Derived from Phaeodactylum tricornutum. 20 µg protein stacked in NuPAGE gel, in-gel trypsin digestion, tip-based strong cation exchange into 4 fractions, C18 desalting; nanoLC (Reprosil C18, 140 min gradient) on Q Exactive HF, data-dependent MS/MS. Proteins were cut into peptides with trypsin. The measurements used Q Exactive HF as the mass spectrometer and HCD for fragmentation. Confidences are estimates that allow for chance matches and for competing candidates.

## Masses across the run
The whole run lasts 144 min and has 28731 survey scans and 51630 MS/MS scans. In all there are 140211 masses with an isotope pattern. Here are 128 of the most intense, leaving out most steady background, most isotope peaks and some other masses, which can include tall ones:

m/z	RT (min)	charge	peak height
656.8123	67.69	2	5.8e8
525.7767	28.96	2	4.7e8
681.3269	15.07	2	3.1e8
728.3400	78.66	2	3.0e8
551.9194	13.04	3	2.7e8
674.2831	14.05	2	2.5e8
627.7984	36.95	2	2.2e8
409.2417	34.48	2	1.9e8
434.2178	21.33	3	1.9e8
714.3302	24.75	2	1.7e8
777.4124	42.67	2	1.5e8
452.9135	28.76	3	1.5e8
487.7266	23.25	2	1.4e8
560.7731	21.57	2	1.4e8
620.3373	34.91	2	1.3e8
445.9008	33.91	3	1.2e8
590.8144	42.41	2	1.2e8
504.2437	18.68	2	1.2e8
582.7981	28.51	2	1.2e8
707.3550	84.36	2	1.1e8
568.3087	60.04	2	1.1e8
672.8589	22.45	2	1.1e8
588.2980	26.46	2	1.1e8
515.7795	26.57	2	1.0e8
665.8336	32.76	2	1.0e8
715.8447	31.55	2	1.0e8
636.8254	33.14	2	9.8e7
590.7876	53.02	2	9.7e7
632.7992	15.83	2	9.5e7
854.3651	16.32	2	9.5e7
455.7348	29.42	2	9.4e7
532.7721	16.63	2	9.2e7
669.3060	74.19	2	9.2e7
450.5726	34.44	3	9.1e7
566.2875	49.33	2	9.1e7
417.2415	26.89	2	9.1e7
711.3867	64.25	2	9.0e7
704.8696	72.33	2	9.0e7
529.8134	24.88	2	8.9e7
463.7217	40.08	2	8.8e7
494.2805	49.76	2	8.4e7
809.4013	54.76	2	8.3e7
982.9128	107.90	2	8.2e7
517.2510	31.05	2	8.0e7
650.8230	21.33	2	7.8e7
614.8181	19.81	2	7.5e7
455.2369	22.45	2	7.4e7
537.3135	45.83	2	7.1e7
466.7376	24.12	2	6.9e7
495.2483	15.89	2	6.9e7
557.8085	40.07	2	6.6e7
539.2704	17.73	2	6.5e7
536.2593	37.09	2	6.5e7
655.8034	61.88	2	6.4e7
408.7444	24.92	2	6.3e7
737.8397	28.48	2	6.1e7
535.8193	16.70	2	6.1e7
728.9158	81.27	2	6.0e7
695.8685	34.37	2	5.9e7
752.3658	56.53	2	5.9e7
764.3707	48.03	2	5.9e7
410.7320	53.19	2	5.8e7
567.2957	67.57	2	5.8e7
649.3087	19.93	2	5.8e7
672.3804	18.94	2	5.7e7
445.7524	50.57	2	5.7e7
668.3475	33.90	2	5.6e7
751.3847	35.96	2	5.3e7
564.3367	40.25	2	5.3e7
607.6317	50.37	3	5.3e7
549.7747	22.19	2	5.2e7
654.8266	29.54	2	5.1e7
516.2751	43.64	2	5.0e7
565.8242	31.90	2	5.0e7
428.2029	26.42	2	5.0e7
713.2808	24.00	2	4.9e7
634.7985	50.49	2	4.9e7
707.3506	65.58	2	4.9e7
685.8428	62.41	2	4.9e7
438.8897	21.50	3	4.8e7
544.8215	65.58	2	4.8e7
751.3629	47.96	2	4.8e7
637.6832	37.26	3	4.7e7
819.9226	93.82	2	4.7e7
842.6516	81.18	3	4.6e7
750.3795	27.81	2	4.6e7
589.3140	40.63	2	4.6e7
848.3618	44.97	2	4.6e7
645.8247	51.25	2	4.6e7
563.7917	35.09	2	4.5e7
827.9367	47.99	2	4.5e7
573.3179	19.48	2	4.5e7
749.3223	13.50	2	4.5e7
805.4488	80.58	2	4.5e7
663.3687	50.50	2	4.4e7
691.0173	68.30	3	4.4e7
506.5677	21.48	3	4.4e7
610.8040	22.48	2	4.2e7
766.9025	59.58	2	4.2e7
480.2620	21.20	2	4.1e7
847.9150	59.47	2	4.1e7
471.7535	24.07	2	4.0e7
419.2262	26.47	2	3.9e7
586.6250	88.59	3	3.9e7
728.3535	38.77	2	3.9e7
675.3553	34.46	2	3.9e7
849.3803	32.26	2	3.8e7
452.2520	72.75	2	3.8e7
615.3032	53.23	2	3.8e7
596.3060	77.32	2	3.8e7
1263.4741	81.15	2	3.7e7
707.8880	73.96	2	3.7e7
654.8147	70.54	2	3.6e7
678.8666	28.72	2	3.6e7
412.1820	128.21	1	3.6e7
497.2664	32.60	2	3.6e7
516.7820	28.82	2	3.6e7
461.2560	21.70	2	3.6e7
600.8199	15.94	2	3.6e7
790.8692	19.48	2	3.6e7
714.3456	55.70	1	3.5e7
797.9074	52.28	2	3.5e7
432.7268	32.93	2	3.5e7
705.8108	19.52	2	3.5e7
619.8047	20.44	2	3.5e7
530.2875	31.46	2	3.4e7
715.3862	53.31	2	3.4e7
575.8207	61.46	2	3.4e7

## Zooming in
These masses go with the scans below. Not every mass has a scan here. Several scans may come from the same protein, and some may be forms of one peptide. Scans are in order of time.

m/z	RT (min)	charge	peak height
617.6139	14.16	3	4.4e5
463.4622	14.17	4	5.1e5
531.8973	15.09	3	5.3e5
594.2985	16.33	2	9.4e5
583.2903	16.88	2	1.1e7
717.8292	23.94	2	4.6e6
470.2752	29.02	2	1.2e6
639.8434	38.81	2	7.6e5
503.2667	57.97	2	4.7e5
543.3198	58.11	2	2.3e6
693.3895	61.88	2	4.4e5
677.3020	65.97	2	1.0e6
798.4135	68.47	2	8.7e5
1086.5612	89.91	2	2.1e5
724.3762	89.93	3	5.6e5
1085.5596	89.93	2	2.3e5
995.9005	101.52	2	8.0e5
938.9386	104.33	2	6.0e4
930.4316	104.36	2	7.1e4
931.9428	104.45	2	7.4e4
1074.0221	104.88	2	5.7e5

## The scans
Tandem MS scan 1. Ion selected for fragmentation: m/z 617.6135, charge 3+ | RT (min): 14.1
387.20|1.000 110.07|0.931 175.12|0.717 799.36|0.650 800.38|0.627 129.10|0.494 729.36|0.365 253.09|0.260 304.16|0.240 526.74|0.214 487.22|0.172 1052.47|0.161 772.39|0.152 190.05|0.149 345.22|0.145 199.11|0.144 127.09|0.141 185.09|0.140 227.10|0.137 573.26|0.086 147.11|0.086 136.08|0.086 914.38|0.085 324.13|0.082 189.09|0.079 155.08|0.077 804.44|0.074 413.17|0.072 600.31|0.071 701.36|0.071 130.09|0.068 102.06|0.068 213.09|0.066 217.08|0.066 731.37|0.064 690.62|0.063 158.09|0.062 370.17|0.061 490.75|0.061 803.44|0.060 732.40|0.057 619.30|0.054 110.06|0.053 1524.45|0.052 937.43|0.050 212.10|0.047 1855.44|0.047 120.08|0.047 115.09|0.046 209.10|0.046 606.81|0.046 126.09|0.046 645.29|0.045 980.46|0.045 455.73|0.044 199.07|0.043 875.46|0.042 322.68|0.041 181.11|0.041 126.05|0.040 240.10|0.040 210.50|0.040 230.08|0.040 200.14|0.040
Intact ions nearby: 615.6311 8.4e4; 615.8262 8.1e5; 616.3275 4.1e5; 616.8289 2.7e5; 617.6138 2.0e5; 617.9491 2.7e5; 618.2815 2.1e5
Annotated peaks: 102.06 imm E, 110.07 imm H, 158.09 y1-NH3, 175.12 y1, 181.11 int. AH-CO, 185.09 int. DP-CO, 199.11 int. PE-CO, 209.10 int. AH, 213.09 int. DP, 227.10 int. PE, 230.08 int. ND, 253.09 int. HD, 324.13 int. AHD, 370.17 y3-NH3, 387.20 y3, 413.17 int. DPEA, 487.22 b4, 526.74 b9^2+, 573.26 y5, 600.31 b5, 701.36 a6, 729.36 b6, 772.39 a7, 799.36 y7, 800.38 b7, 914.38 y8, 937.43 b8, 1052.47 b9
Candidates:
- TRNDLEAHDPEADPDR [99%]
Source protein: Tetratricopeptide SHNi-TPR domain-containing protein (PTTT1_LOCUS4168, A0A8J9SYD2)

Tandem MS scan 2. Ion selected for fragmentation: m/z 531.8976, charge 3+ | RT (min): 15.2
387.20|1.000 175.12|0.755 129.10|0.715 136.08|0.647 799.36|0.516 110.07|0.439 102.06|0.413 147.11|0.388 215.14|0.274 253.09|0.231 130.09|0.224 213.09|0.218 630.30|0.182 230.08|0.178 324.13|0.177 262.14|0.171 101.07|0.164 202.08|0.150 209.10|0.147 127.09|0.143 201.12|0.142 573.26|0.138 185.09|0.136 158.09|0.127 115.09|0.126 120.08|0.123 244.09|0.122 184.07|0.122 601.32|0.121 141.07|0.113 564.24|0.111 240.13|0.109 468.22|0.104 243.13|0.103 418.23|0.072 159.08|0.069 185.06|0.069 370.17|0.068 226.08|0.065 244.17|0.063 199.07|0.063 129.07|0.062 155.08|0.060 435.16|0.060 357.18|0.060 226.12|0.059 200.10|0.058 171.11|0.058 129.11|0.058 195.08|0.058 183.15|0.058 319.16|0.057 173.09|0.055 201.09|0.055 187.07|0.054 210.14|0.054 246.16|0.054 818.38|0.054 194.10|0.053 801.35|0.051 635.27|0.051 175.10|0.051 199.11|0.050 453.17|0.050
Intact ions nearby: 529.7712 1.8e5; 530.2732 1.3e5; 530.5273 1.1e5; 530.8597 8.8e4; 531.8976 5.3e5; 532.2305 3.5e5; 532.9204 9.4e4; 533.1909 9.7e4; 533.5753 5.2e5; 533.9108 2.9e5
Relative to scan 1, this peptide measures about 257.15 Da lighter. The peaks in common include that scan's y1, y3, y5 and y7. Moved by the same mass: that scan's b4 to 230.08 (b2 here).
Annotated peaks: 102.06 imm E, 110.07 imm H, 129.11 imm R, 158.09 y1-NH3, 175.12 y1, 194.10 y3^2+, 202.08 a2, 230.08 b2, 324.13 int. AHD, 370.17 y3-NH3, 387.20 y3, 573.26 y5, 799.36 y7
Candidates:
- NDLEAHDPEADPDR [75%]
Source protein: Tetratricopeptide SHNi-TPR domain-containing protein (PTTT1_LOCUS4168, A0A8J9SYD2), if the peptide is right

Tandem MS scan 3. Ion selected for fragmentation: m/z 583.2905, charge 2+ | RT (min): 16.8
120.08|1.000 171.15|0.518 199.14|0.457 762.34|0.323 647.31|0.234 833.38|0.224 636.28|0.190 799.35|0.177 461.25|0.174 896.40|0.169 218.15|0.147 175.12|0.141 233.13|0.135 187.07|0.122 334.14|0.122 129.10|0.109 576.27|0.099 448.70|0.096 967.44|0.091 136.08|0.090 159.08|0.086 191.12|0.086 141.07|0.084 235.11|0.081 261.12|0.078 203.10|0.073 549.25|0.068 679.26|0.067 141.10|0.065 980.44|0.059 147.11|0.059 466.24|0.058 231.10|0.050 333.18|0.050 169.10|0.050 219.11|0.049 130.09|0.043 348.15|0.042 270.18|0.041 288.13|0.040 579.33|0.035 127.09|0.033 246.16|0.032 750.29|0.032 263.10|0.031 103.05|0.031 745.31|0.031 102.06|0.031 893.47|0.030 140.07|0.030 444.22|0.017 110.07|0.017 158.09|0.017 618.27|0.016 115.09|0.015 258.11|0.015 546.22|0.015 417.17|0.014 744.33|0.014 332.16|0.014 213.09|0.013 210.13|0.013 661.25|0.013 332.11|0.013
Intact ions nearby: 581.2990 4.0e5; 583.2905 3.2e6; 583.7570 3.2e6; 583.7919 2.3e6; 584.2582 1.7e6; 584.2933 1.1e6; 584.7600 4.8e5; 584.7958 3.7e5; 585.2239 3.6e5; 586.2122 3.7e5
Annotated peaks: 102.06 imm E, 129.10 y1-H2O, 130.09 y1-NH3, 136.08 imm Y, 147.11 y1, 171.15 a2, 199.14 b2, 218.15 y2, 270.18 b3, 332.11 int. SED, 332.16 int. APY, 333.18 y3, 348.15 int. PYS, 448.70 y8^2+, 549.25 y5, 618.27 y6-H2O, 636.28 y6, 799.35 y7, 896.40 y8, 967.44 y9
Candidates:
- VVAPYSSEDAK [99%]
Source protein: Pyruvate dehydrogenase E1 component subunit beta (PTTT1_LOCUS12162, A0A8J9T1Q3)
Likely co-fragmented peptide: ADFADADNTAR (2+, m/z 583.76): 175.12 y1, 187.07 b2, 246.16 y2, 334.14 b3, 461.25 y4, 576.27 y5, 647.31 y6, 762.34 y7, 833.38 y8, 980.44 y9

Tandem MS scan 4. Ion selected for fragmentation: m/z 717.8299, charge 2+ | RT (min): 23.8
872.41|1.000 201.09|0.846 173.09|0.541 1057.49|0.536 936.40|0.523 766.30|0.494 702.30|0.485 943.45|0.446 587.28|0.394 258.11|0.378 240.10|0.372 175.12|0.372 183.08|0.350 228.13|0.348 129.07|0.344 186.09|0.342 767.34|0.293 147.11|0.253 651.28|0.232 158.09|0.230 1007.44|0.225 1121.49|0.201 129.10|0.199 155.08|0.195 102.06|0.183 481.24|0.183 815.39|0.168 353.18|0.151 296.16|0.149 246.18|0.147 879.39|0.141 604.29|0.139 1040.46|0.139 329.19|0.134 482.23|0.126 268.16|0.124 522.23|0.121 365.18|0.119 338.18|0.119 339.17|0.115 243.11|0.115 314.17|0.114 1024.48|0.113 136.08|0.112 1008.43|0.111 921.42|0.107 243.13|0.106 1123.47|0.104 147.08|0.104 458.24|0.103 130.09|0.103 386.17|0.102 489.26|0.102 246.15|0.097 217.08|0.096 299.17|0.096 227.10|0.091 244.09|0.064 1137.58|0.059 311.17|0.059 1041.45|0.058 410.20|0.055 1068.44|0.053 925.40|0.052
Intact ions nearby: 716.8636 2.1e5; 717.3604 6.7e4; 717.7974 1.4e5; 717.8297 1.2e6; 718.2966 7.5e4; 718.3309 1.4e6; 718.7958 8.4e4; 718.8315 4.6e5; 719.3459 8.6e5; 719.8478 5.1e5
Annotated peaks: 102.06 a1, 158.09 y1-NH3, 173.09 a2, 175.12 y1, 183.08 b2-H2O, 201.09 b2, 243.11 int. NAG, 246.15 y2, 296.16 b3-H2O, 299.17 int. AIN, 314.17 b3, 329.19 y3-CH4SO, 410.20 b4-H2O, 458.24 y4-CH4SO, 481.24 b5-H2O, 522.23 y4, 587.28 y5-CH4SO, 651.28 y5, 702.30 y6-CH4SO, 766.30 y6, 815.39 y7-CH4SO, 872.41 y8-CH4SO, 879.39 y7, 936.40 y8, 943.45 y9-CH4SO, 1007.44 y9, 1057.49 y10-CH4SO, 1121.49 y10
Candidates:
- EAINAGIDEEM(ox)AR [99%]
Source protein: Pyruvate dehydrogenase E1 component subunit beta (PTTT1_LOCUS12162, A0A8J9T1Q3)

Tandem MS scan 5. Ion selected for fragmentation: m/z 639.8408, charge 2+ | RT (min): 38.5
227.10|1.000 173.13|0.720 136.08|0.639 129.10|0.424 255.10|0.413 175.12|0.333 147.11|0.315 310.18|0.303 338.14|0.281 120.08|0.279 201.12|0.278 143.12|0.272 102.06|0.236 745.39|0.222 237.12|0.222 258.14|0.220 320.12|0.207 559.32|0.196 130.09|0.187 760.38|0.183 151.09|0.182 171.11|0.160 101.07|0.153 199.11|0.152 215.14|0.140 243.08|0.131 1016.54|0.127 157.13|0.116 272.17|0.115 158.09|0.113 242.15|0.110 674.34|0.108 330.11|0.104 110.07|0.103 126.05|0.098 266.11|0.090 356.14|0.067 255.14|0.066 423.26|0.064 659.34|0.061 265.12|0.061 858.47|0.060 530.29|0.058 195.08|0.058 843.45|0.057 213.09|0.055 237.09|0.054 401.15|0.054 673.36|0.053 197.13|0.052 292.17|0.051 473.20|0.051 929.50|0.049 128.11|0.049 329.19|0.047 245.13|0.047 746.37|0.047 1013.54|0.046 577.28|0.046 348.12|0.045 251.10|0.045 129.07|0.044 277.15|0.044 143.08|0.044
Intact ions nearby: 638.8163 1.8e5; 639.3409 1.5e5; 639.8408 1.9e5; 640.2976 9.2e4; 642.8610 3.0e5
Annotated peaks: 143.12 a2, 158.09 y1-NH3, 171.11 b2, 175.12 y1, 245.13 y2-NH3, 258.14 b3, 843.45 b9
Candidates:
- IGSGLSRTASSSR [20%]
- TVGLAIEASAAM(ox)K picked at isotope +1 [15%]
More than one peptide fits the precursor and some of the fragments.

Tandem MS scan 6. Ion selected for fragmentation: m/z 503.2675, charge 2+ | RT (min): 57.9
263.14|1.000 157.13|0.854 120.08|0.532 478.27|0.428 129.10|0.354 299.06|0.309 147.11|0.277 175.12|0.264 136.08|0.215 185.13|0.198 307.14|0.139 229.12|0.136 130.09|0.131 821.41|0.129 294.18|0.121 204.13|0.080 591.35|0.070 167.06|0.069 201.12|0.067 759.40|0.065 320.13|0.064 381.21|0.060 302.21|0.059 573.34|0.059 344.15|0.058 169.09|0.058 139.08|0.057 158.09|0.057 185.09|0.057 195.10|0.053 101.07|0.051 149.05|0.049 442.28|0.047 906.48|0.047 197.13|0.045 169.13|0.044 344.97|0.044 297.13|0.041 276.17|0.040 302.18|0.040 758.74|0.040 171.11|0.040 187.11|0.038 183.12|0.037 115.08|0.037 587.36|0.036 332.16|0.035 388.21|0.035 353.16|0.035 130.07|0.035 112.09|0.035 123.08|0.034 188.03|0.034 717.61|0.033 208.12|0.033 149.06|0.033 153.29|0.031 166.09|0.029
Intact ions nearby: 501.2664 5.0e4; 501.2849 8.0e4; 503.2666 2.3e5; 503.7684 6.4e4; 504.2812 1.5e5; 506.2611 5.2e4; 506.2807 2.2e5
Annotated peaks: 120.08 imm F, 129.10 y1-H2O, 130.09 y1-NH3, 147.11 y1, 157.13 a2, 185.09 int. PS, 185.13 b2, 201.12 int. LD-CO, 229.12 int. LD, 276.17 y2-H2O, 294.18 y2, 332.16 int. PSF, 344.15 int. LDD, 381.21 y3, 478.27 y4, 573.34 y5-H2O, 591.35 y5, 821.41 y7
Candidates:
- ALDDLPSFK [99%]
Source protein: Tetratricopeptide SHNi-TPR domain-containing protein (PTTT1_LOCUS4168, A0A8J9SYD2)

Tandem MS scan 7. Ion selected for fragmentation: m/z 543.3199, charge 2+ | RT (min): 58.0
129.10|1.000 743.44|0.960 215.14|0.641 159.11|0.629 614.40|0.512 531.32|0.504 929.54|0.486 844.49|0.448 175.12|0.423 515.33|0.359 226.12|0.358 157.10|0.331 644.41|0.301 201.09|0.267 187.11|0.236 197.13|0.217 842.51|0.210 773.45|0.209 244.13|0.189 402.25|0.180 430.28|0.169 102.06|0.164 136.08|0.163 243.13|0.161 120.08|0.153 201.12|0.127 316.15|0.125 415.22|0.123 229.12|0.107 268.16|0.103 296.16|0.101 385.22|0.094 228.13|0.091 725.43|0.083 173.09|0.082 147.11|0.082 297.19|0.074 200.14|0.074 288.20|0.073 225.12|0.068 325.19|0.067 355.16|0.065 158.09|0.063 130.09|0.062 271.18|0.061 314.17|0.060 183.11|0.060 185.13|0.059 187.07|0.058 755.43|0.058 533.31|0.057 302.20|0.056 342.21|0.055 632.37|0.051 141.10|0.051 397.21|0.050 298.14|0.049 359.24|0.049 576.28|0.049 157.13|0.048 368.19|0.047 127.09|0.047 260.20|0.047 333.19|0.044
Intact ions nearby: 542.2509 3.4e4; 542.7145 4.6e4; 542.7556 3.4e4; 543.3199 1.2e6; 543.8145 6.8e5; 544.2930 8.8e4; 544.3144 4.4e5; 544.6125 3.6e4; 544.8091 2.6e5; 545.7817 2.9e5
Annotated peaks: 102.06 imm E, 129.10 a2, 157.10 b2, 158.09 y1-NH3, 159.11 int. VS-CO, 175.12 y1, 187.11 int. VS, 200.14 int. IN-CO, 201.12 int. VE-CO, 226.12 b3-H2O, 228.13 int. IN, 229.12 int. VE, 244.13 b3, 271.18 y2-NH3, 288.20 y2, 298.14 int. SVE-H2O, 316.15 int. SVE, 325.19 b4-H2O, 385.22 y3-NH3, 402.25 y3, 415.22 int. VSVE, 515.33 y4, 614.40 y5, 725.43 y6-H2O, 743.44 y6, 842.51 y7, 929.54 y8
Candidates:
- GVSVEVINLR [99%]
Source protein: Pyruvate dehydrogenase E1 component subunit beta (PTTT1_LOCUS12162, A0A8J9T1Q3)
Likely co-fragmented peptide: ELAEITALAR (2+, m/z 543.81): 243.13 b2, 314.17 b3, 359.24 y3, 430.28 y4, 531.32 y5, 644.41 y6, 773.45 y7, 844.49 y8

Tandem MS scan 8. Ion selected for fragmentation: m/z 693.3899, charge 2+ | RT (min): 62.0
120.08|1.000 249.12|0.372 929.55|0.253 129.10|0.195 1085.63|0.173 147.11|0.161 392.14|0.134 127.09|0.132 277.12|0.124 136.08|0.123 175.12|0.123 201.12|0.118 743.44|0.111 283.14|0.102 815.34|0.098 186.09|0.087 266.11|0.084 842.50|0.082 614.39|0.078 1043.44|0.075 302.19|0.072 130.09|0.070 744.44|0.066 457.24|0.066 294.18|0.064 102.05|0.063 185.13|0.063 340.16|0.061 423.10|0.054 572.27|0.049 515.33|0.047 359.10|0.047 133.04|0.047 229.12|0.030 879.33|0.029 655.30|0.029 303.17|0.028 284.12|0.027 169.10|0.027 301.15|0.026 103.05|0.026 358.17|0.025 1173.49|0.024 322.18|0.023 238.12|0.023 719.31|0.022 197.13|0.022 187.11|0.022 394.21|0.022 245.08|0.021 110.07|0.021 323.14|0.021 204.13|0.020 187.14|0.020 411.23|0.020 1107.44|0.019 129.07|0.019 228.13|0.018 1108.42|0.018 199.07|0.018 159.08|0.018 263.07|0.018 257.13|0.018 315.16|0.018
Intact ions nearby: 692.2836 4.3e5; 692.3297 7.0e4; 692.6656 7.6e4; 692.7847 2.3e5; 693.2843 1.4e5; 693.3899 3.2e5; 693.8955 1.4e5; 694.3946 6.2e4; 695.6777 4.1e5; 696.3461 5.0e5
Against scan 7, the neutral mass is about 300.14 Da heavier. Shared peaks include scan 7's y1, y4, y5, y6, y7 and y8. Moved by the same mass: that scan's b2 to 457.24 (b4 here).
Annotated peaks: 102.05 a1, 175.12 y1, 283.14 b2-H2O, 284.12 b2-NH3, 301.15 b2, 340.16 b3-H2O, 358.17 b3, 457.24 b4, 515.33 y4, 614.39 y5, 743.44 y6, 842.50 y7, 929.55 y8, 1085.63 y10
Candidates:
- EK(carb)GVSVEVINLR [75%]
- (carb)-EKGVSVEVINLR [15%]
Localization is not certain.
Source protein: Pyruvate dehydrogenase E1 component subunit beta (PTTT1_LOCUS12162, A0A8J9T1Q3)

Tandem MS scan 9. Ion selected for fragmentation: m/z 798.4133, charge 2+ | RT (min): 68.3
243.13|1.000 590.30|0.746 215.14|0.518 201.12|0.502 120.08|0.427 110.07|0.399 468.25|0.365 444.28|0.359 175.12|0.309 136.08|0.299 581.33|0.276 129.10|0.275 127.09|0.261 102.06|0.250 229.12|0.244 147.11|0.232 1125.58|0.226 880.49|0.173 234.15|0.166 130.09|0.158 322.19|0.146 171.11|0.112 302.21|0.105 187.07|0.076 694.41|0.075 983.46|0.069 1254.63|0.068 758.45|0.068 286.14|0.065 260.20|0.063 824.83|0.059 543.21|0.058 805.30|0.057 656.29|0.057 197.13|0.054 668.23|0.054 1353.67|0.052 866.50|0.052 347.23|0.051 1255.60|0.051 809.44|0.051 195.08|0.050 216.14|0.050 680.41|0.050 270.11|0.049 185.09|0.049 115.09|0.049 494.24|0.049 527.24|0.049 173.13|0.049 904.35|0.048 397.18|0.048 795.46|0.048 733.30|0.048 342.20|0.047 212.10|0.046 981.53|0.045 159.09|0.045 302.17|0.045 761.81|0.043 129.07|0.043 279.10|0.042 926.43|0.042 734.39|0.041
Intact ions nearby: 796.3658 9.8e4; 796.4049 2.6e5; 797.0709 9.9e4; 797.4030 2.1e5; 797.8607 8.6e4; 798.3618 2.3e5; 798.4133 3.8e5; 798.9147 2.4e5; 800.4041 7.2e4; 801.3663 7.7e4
Annotated peaks: 102.06 imm E, 120.08 imm F, 129.10 y1-H2O, 130.09 y1-NH3, 147.11 y1, 215.14 a2, 234.15 y2, 243.13 b2, 286.14 int. VEG, 342.20 b3, 468.25 y4, 581.33 y5, 694.41 y6, 795.46 y7, 866.50 y8, 981.53 y9, 1125.58 y11, 1254.63 y12
Candidates:
- IEVEGSDATIISFSK [99%]
Source protein: Pyruvate dehydrogenase E1 component subunit beta (PTTT1_LOCUS12162, A0A8J9T1Q3)

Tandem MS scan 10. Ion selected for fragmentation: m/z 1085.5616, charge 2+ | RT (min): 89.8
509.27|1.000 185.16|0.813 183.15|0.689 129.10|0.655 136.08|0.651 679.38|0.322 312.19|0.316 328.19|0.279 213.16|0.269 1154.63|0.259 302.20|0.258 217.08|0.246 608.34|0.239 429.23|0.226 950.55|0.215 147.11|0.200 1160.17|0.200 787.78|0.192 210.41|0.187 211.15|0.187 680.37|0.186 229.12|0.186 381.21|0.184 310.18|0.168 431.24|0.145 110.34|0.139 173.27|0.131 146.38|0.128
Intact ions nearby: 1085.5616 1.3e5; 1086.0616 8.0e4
Annotated peaks: 129.10 y1-H2O, 136.08 imm Y, 147.11 y1, 183.15 int. PI-CO, 185.16 a2, 211.15 int. PI, 213.16 b2, 217.08 int. DT, 310.18 y2, 312.19 int. TPI, 328.19 b3, 381.21 y3, 429.23 b4, 509.27 y5, 608.34 y6, 679.38 y7, 1154.63 y12
Candidates:
- VIDTPITEM(ox)GFTGLAVGAAYK [99%]
Source protein: Pyruvate dehydrogenase E1 component subunit beta (PTTT1_LOCUS12162, A0A8J9T1Q3)

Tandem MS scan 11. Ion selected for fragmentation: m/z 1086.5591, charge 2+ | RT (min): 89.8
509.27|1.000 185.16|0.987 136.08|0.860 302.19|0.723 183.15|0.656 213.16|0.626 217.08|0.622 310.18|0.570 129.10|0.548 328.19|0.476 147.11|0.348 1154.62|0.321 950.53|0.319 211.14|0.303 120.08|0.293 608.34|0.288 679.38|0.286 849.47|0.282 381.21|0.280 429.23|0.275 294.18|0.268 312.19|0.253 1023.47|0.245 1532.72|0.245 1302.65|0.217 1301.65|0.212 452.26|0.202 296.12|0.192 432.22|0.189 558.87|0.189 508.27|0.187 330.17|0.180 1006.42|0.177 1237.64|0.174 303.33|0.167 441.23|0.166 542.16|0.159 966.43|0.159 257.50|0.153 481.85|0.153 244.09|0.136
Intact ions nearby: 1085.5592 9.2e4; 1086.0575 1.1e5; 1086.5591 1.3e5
Annotated peaks: 120.08 imm F, 129.10 y1-H2O, 136.08 imm Y, 147.11 y1, 183.15 int. PI-CO, 185.16 a2, 211.14 int. PI, 213.16 b2, 217.08 int. DT, 294.18 int. TPI-H2O, 310.18 y2, 312.19 int. TPI, 328.19 b3, 330.17 int. IDT, 381.21 y3, 429.23 b4, 441.23 int. PITE, 452.26 y4, 508.27 b5-H2O, 509.27 y5, 608.34 y6, 679.38 y7, 849.47 y9, 950.53 y10, 1154.62 y12, 1301.65 y13, 1302.65 y13 M+1
Candidates:
- VIDTPITEM(ox)GFTGLAVGAAYK picked at isotope +2 [99%]
Source protein: Pyruvate dehydrogenase E1 component subunit beta (PTTT1_LOCUS12162, A0A8J9T1Q3)

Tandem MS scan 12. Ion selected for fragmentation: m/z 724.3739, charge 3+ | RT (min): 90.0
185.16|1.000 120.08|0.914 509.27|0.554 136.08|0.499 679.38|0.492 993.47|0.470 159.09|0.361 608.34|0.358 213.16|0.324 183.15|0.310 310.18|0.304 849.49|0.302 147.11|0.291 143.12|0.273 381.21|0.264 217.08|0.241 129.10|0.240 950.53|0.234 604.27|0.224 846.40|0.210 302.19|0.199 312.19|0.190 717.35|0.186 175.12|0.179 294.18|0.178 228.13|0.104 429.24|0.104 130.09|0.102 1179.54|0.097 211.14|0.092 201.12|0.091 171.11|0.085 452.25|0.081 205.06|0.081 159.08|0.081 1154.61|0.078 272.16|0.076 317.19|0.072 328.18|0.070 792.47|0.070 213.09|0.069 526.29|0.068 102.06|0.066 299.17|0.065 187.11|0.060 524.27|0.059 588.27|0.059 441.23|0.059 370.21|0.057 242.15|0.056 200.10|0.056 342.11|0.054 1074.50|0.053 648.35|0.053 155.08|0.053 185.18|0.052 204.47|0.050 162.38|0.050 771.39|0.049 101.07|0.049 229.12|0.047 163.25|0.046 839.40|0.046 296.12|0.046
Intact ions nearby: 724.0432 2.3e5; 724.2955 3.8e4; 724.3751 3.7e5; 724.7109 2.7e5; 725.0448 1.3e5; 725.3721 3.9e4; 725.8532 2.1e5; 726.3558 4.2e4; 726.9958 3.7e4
Annotated peaks: 102.06 imm E, 120.08 imm F, 129.10 y1-H2O, 130.09 y1-NH3, 136.08 imm Y, 143.12 int. GL-CO, 147.11 y1, 159.08 int. TG, 171.11 int. GL, 183.15 int. PI-CO, 185.16 a2, 200.10 int. GAA, 201.12 int. ID-CO, 205.06 int. M(ox)G, 211.14 int. PI, 213.16 b2, 217.08 int. DT, 228.13 int. AVG, 229.12 int. ID, 242.15 int. GLA, 294.18 int. TPI-H2O, 299.17 int. AVGA, 310.18 y2, 312.19 int. TPI, 328.18 b3, 381.21 y3, 429.24 b4, 441.23 int. PITE, 452.25 y4, 509.27 y5, 526.29 b5, 588.27 int. PITEM(ox), 608.34 y6, 679.38 y7, 792.47 y8, 849.49 y9, 950.53 y10, 1154.61 y12
Candidates:
- VIDTPITEM(ox)GFTGLAVGAAYK picked at isotope +1 [99%]
Source protein: Pyruvate dehydrogenase E1 component subunit beta (PTTT1_LOCUS12162, A0A8J9T1Q3)

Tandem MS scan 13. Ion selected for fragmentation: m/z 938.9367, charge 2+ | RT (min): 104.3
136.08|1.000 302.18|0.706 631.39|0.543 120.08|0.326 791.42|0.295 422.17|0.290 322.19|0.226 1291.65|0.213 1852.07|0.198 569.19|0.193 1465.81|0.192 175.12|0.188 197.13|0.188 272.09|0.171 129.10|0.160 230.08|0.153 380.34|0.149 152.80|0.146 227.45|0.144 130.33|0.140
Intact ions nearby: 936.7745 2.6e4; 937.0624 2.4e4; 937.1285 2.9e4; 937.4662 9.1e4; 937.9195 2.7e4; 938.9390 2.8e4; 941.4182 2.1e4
Annotated peaks: 120.08 imm F, 136.08 imm Y, 175.12 y1, 322.19 y2, 422.17 b3-NH3, 631.39 y5, 791.42 y6, 1291.65 y12
Candidates:
- QFYM(ox)SGGDLAC(cam)PIVFR [90%]
Source protein: Pyruvate dehydrogenase E1 component subunit beta (PTTT1_LOCUS12162, A0A8J9T1Q3)

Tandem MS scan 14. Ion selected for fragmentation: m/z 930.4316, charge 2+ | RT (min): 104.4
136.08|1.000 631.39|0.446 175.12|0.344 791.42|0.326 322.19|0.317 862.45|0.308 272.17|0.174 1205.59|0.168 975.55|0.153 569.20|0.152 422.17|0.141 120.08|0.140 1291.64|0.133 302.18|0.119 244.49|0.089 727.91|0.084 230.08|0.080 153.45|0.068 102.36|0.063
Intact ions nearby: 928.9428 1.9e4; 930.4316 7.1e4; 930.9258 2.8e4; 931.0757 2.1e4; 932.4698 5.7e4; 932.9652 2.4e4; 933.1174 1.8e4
Relative to scan 13, the neutral mass is about 17.01 Da lighter. The peaks in common include that scan's y1, y2, y5, y6 and y12.
Annotated peaks: 120.08 imm F, 136.08 imm Y, 175.12 y1, 322.19 y2, 422.17 b3, 569.20 b4, 631.39 y5, 791.42 y6, 862.45 y7, 975.55 y8, 1291.64 y12
Candidates:
- (pyro)-QFYM(ox)SGGDLAC(cam)PIVFR [90%]
Source protein: Pyruvate dehydrogenase E1 component subunit beta (PTTT1_LOCUS12162, A0A8J9T1Q3)

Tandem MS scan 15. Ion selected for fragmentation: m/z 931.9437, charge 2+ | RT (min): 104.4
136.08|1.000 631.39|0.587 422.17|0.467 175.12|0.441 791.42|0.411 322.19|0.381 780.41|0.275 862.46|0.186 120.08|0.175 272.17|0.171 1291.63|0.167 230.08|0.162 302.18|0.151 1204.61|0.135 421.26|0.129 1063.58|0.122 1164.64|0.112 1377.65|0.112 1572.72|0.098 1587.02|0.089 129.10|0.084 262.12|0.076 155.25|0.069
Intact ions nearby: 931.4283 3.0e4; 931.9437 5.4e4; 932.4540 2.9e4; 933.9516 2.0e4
Annotated peaks: 120.08 imm F, 136.08 imm Y, 175.12 y1, 322.19 y2, 421.26 y3, 422.17 b3-NH3, 631.39 y5, 791.42 y6, 862.46 y7, 1204.61 y11, 1291.63 y12
Candidates:
- QFYMSGGDLAC(cam)PIVFR picked at isotope +2 [98%]
Source protein: Pyruvate dehydrogenase E1 component subunit beta (PTTT1_LOCUS12162, A0A8J9T1Q3)

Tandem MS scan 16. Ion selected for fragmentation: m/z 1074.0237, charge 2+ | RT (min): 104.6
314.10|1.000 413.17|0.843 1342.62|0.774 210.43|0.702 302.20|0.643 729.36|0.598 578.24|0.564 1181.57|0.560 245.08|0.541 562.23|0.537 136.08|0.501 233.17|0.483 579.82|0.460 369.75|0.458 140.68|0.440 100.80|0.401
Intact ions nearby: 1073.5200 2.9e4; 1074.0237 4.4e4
Annotated peaks: 136.08 imm Y, 245.08 b2, 314.10 b3-H2O, 413.17 b4-H2O, 578.24 b5, 729.36 y6, 1342.62 y12
Candidates:
- DESVFIIGEEVAQYQGAYK picked at isotope +1 [60%]
Source protein: Pyruvate dehydrogenase E1 component subunit beta (PTTT1_LOCUS12162, A0A8J9T1Q3), if the peptide is right

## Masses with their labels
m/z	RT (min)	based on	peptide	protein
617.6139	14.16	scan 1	TRNDLEAHDPEADPDR	Tetratricopeptide SHNi-TPR domain-containing protein (A0A8J9SYD2)
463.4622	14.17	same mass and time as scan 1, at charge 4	TRNDLEAHDPEADPDR	Tetratricopeptide SHNi-TPR domain-containing protein (A0A8J9SYD2)
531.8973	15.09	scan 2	NDLEAHDPEADPDR (uncertain)	Tetratricopeptide SHNi-TPR domain-containing protein (A0A8J9SYD2), if the peptide is right
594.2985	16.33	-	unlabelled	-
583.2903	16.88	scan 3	VVAPYSSEDAK	Pyruvate dehydrogenase E1 component subunit beta (A0A8J9T1Q3)
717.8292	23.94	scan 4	EAINAGIDEEM(ox)AR	Pyruvate dehydrogenase E1 component subunit beta (A0A8J9T1Q3)
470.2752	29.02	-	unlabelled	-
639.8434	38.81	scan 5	IGSGLSRTASSSR (only a guess)	-
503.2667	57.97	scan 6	ALDDLPSFK	Tetratricopeptide SHNi-TPR domain-containing protein (A0A8J9SYD2)
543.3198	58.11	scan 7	GVSVEVINLR	Pyruvate dehydrogenase E1 component subunit beta (A0A8J9T1Q3)
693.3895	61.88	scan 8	EK(carb)GVSVEVINLR (site uncertain)	Pyruvate dehydrogenase E1 component subunit beta (A0A8J9T1Q3)
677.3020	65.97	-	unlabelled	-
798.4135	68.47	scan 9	IEVEGSDATIISFSK	Pyruvate dehydrogenase E1 component subunit beta (A0A8J9T1Q3)
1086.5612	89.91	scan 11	VIDTPITEM(ox)GFTGLAVGAAYK picked at isotope +2	Pyruvate dehydrogenase E1 component subunit beta (A0A8J9T1Q3)
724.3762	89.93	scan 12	VIDTPITEM(ox)GFTGLAVGAAYK picked at isotope +1	Pyruvate dehydrogenase E1 component subunit beta (A0A8J9T1Q3)
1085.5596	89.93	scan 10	VIDTPITEM(ox)GFTGLAVGAAYK	Pyruvate dehydrogenase E1 component subunit beta (A0A8J9T1Q3)
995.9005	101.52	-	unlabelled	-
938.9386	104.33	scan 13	QFYM(ox)SGGDLAC(cam)PIVFR	Pyruvate dehydrogenase E1 component subunit beta (A0A8J9T1Q3)
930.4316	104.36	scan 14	(pyro)-QFYM(ox)SGGDLAC(cam)PIVFR	Pyruvate dehydrogenase E1 component subunit beta (A0A8J9T1Q3)
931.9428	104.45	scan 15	QFYMSGGDLAC(cam)PIVFR picked at isotope +2	Pyruvate dehydrogenase E1 component subunit beta (A0A8J9T1Q3)
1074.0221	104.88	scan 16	DESVFIIGEEVAQYQGAYK picked at isotope +1 (uncertain)	Pyruvate dehydrogenase E1 component subunit beta (A0A8J9T1Q3), if the peptide is right

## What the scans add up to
- Scans 1 and 6: 2 peptides of Tetratricopeptide SHNi-TPR domain-containing protein (PTTT1_LOCUS4168, A0A8J9SYD2). These scans cover residues 91-106 and 322-330 of its 493 residues. Scan 2 may belong here too.
- Scans 3, 4, 7, 8, 9, 10, 11, 12, 13, 14 and 15: 7 peptides of Pyruvate dehydrogenase E1 component subunit beta (PTTT1_LOCUS12162, A0A8J9T1Q3). These scans cover residues 13-25, 58-78, 106-121, 150-160, 206-220 and 234-245 of its 339 residues. Scan 16 may belong here too.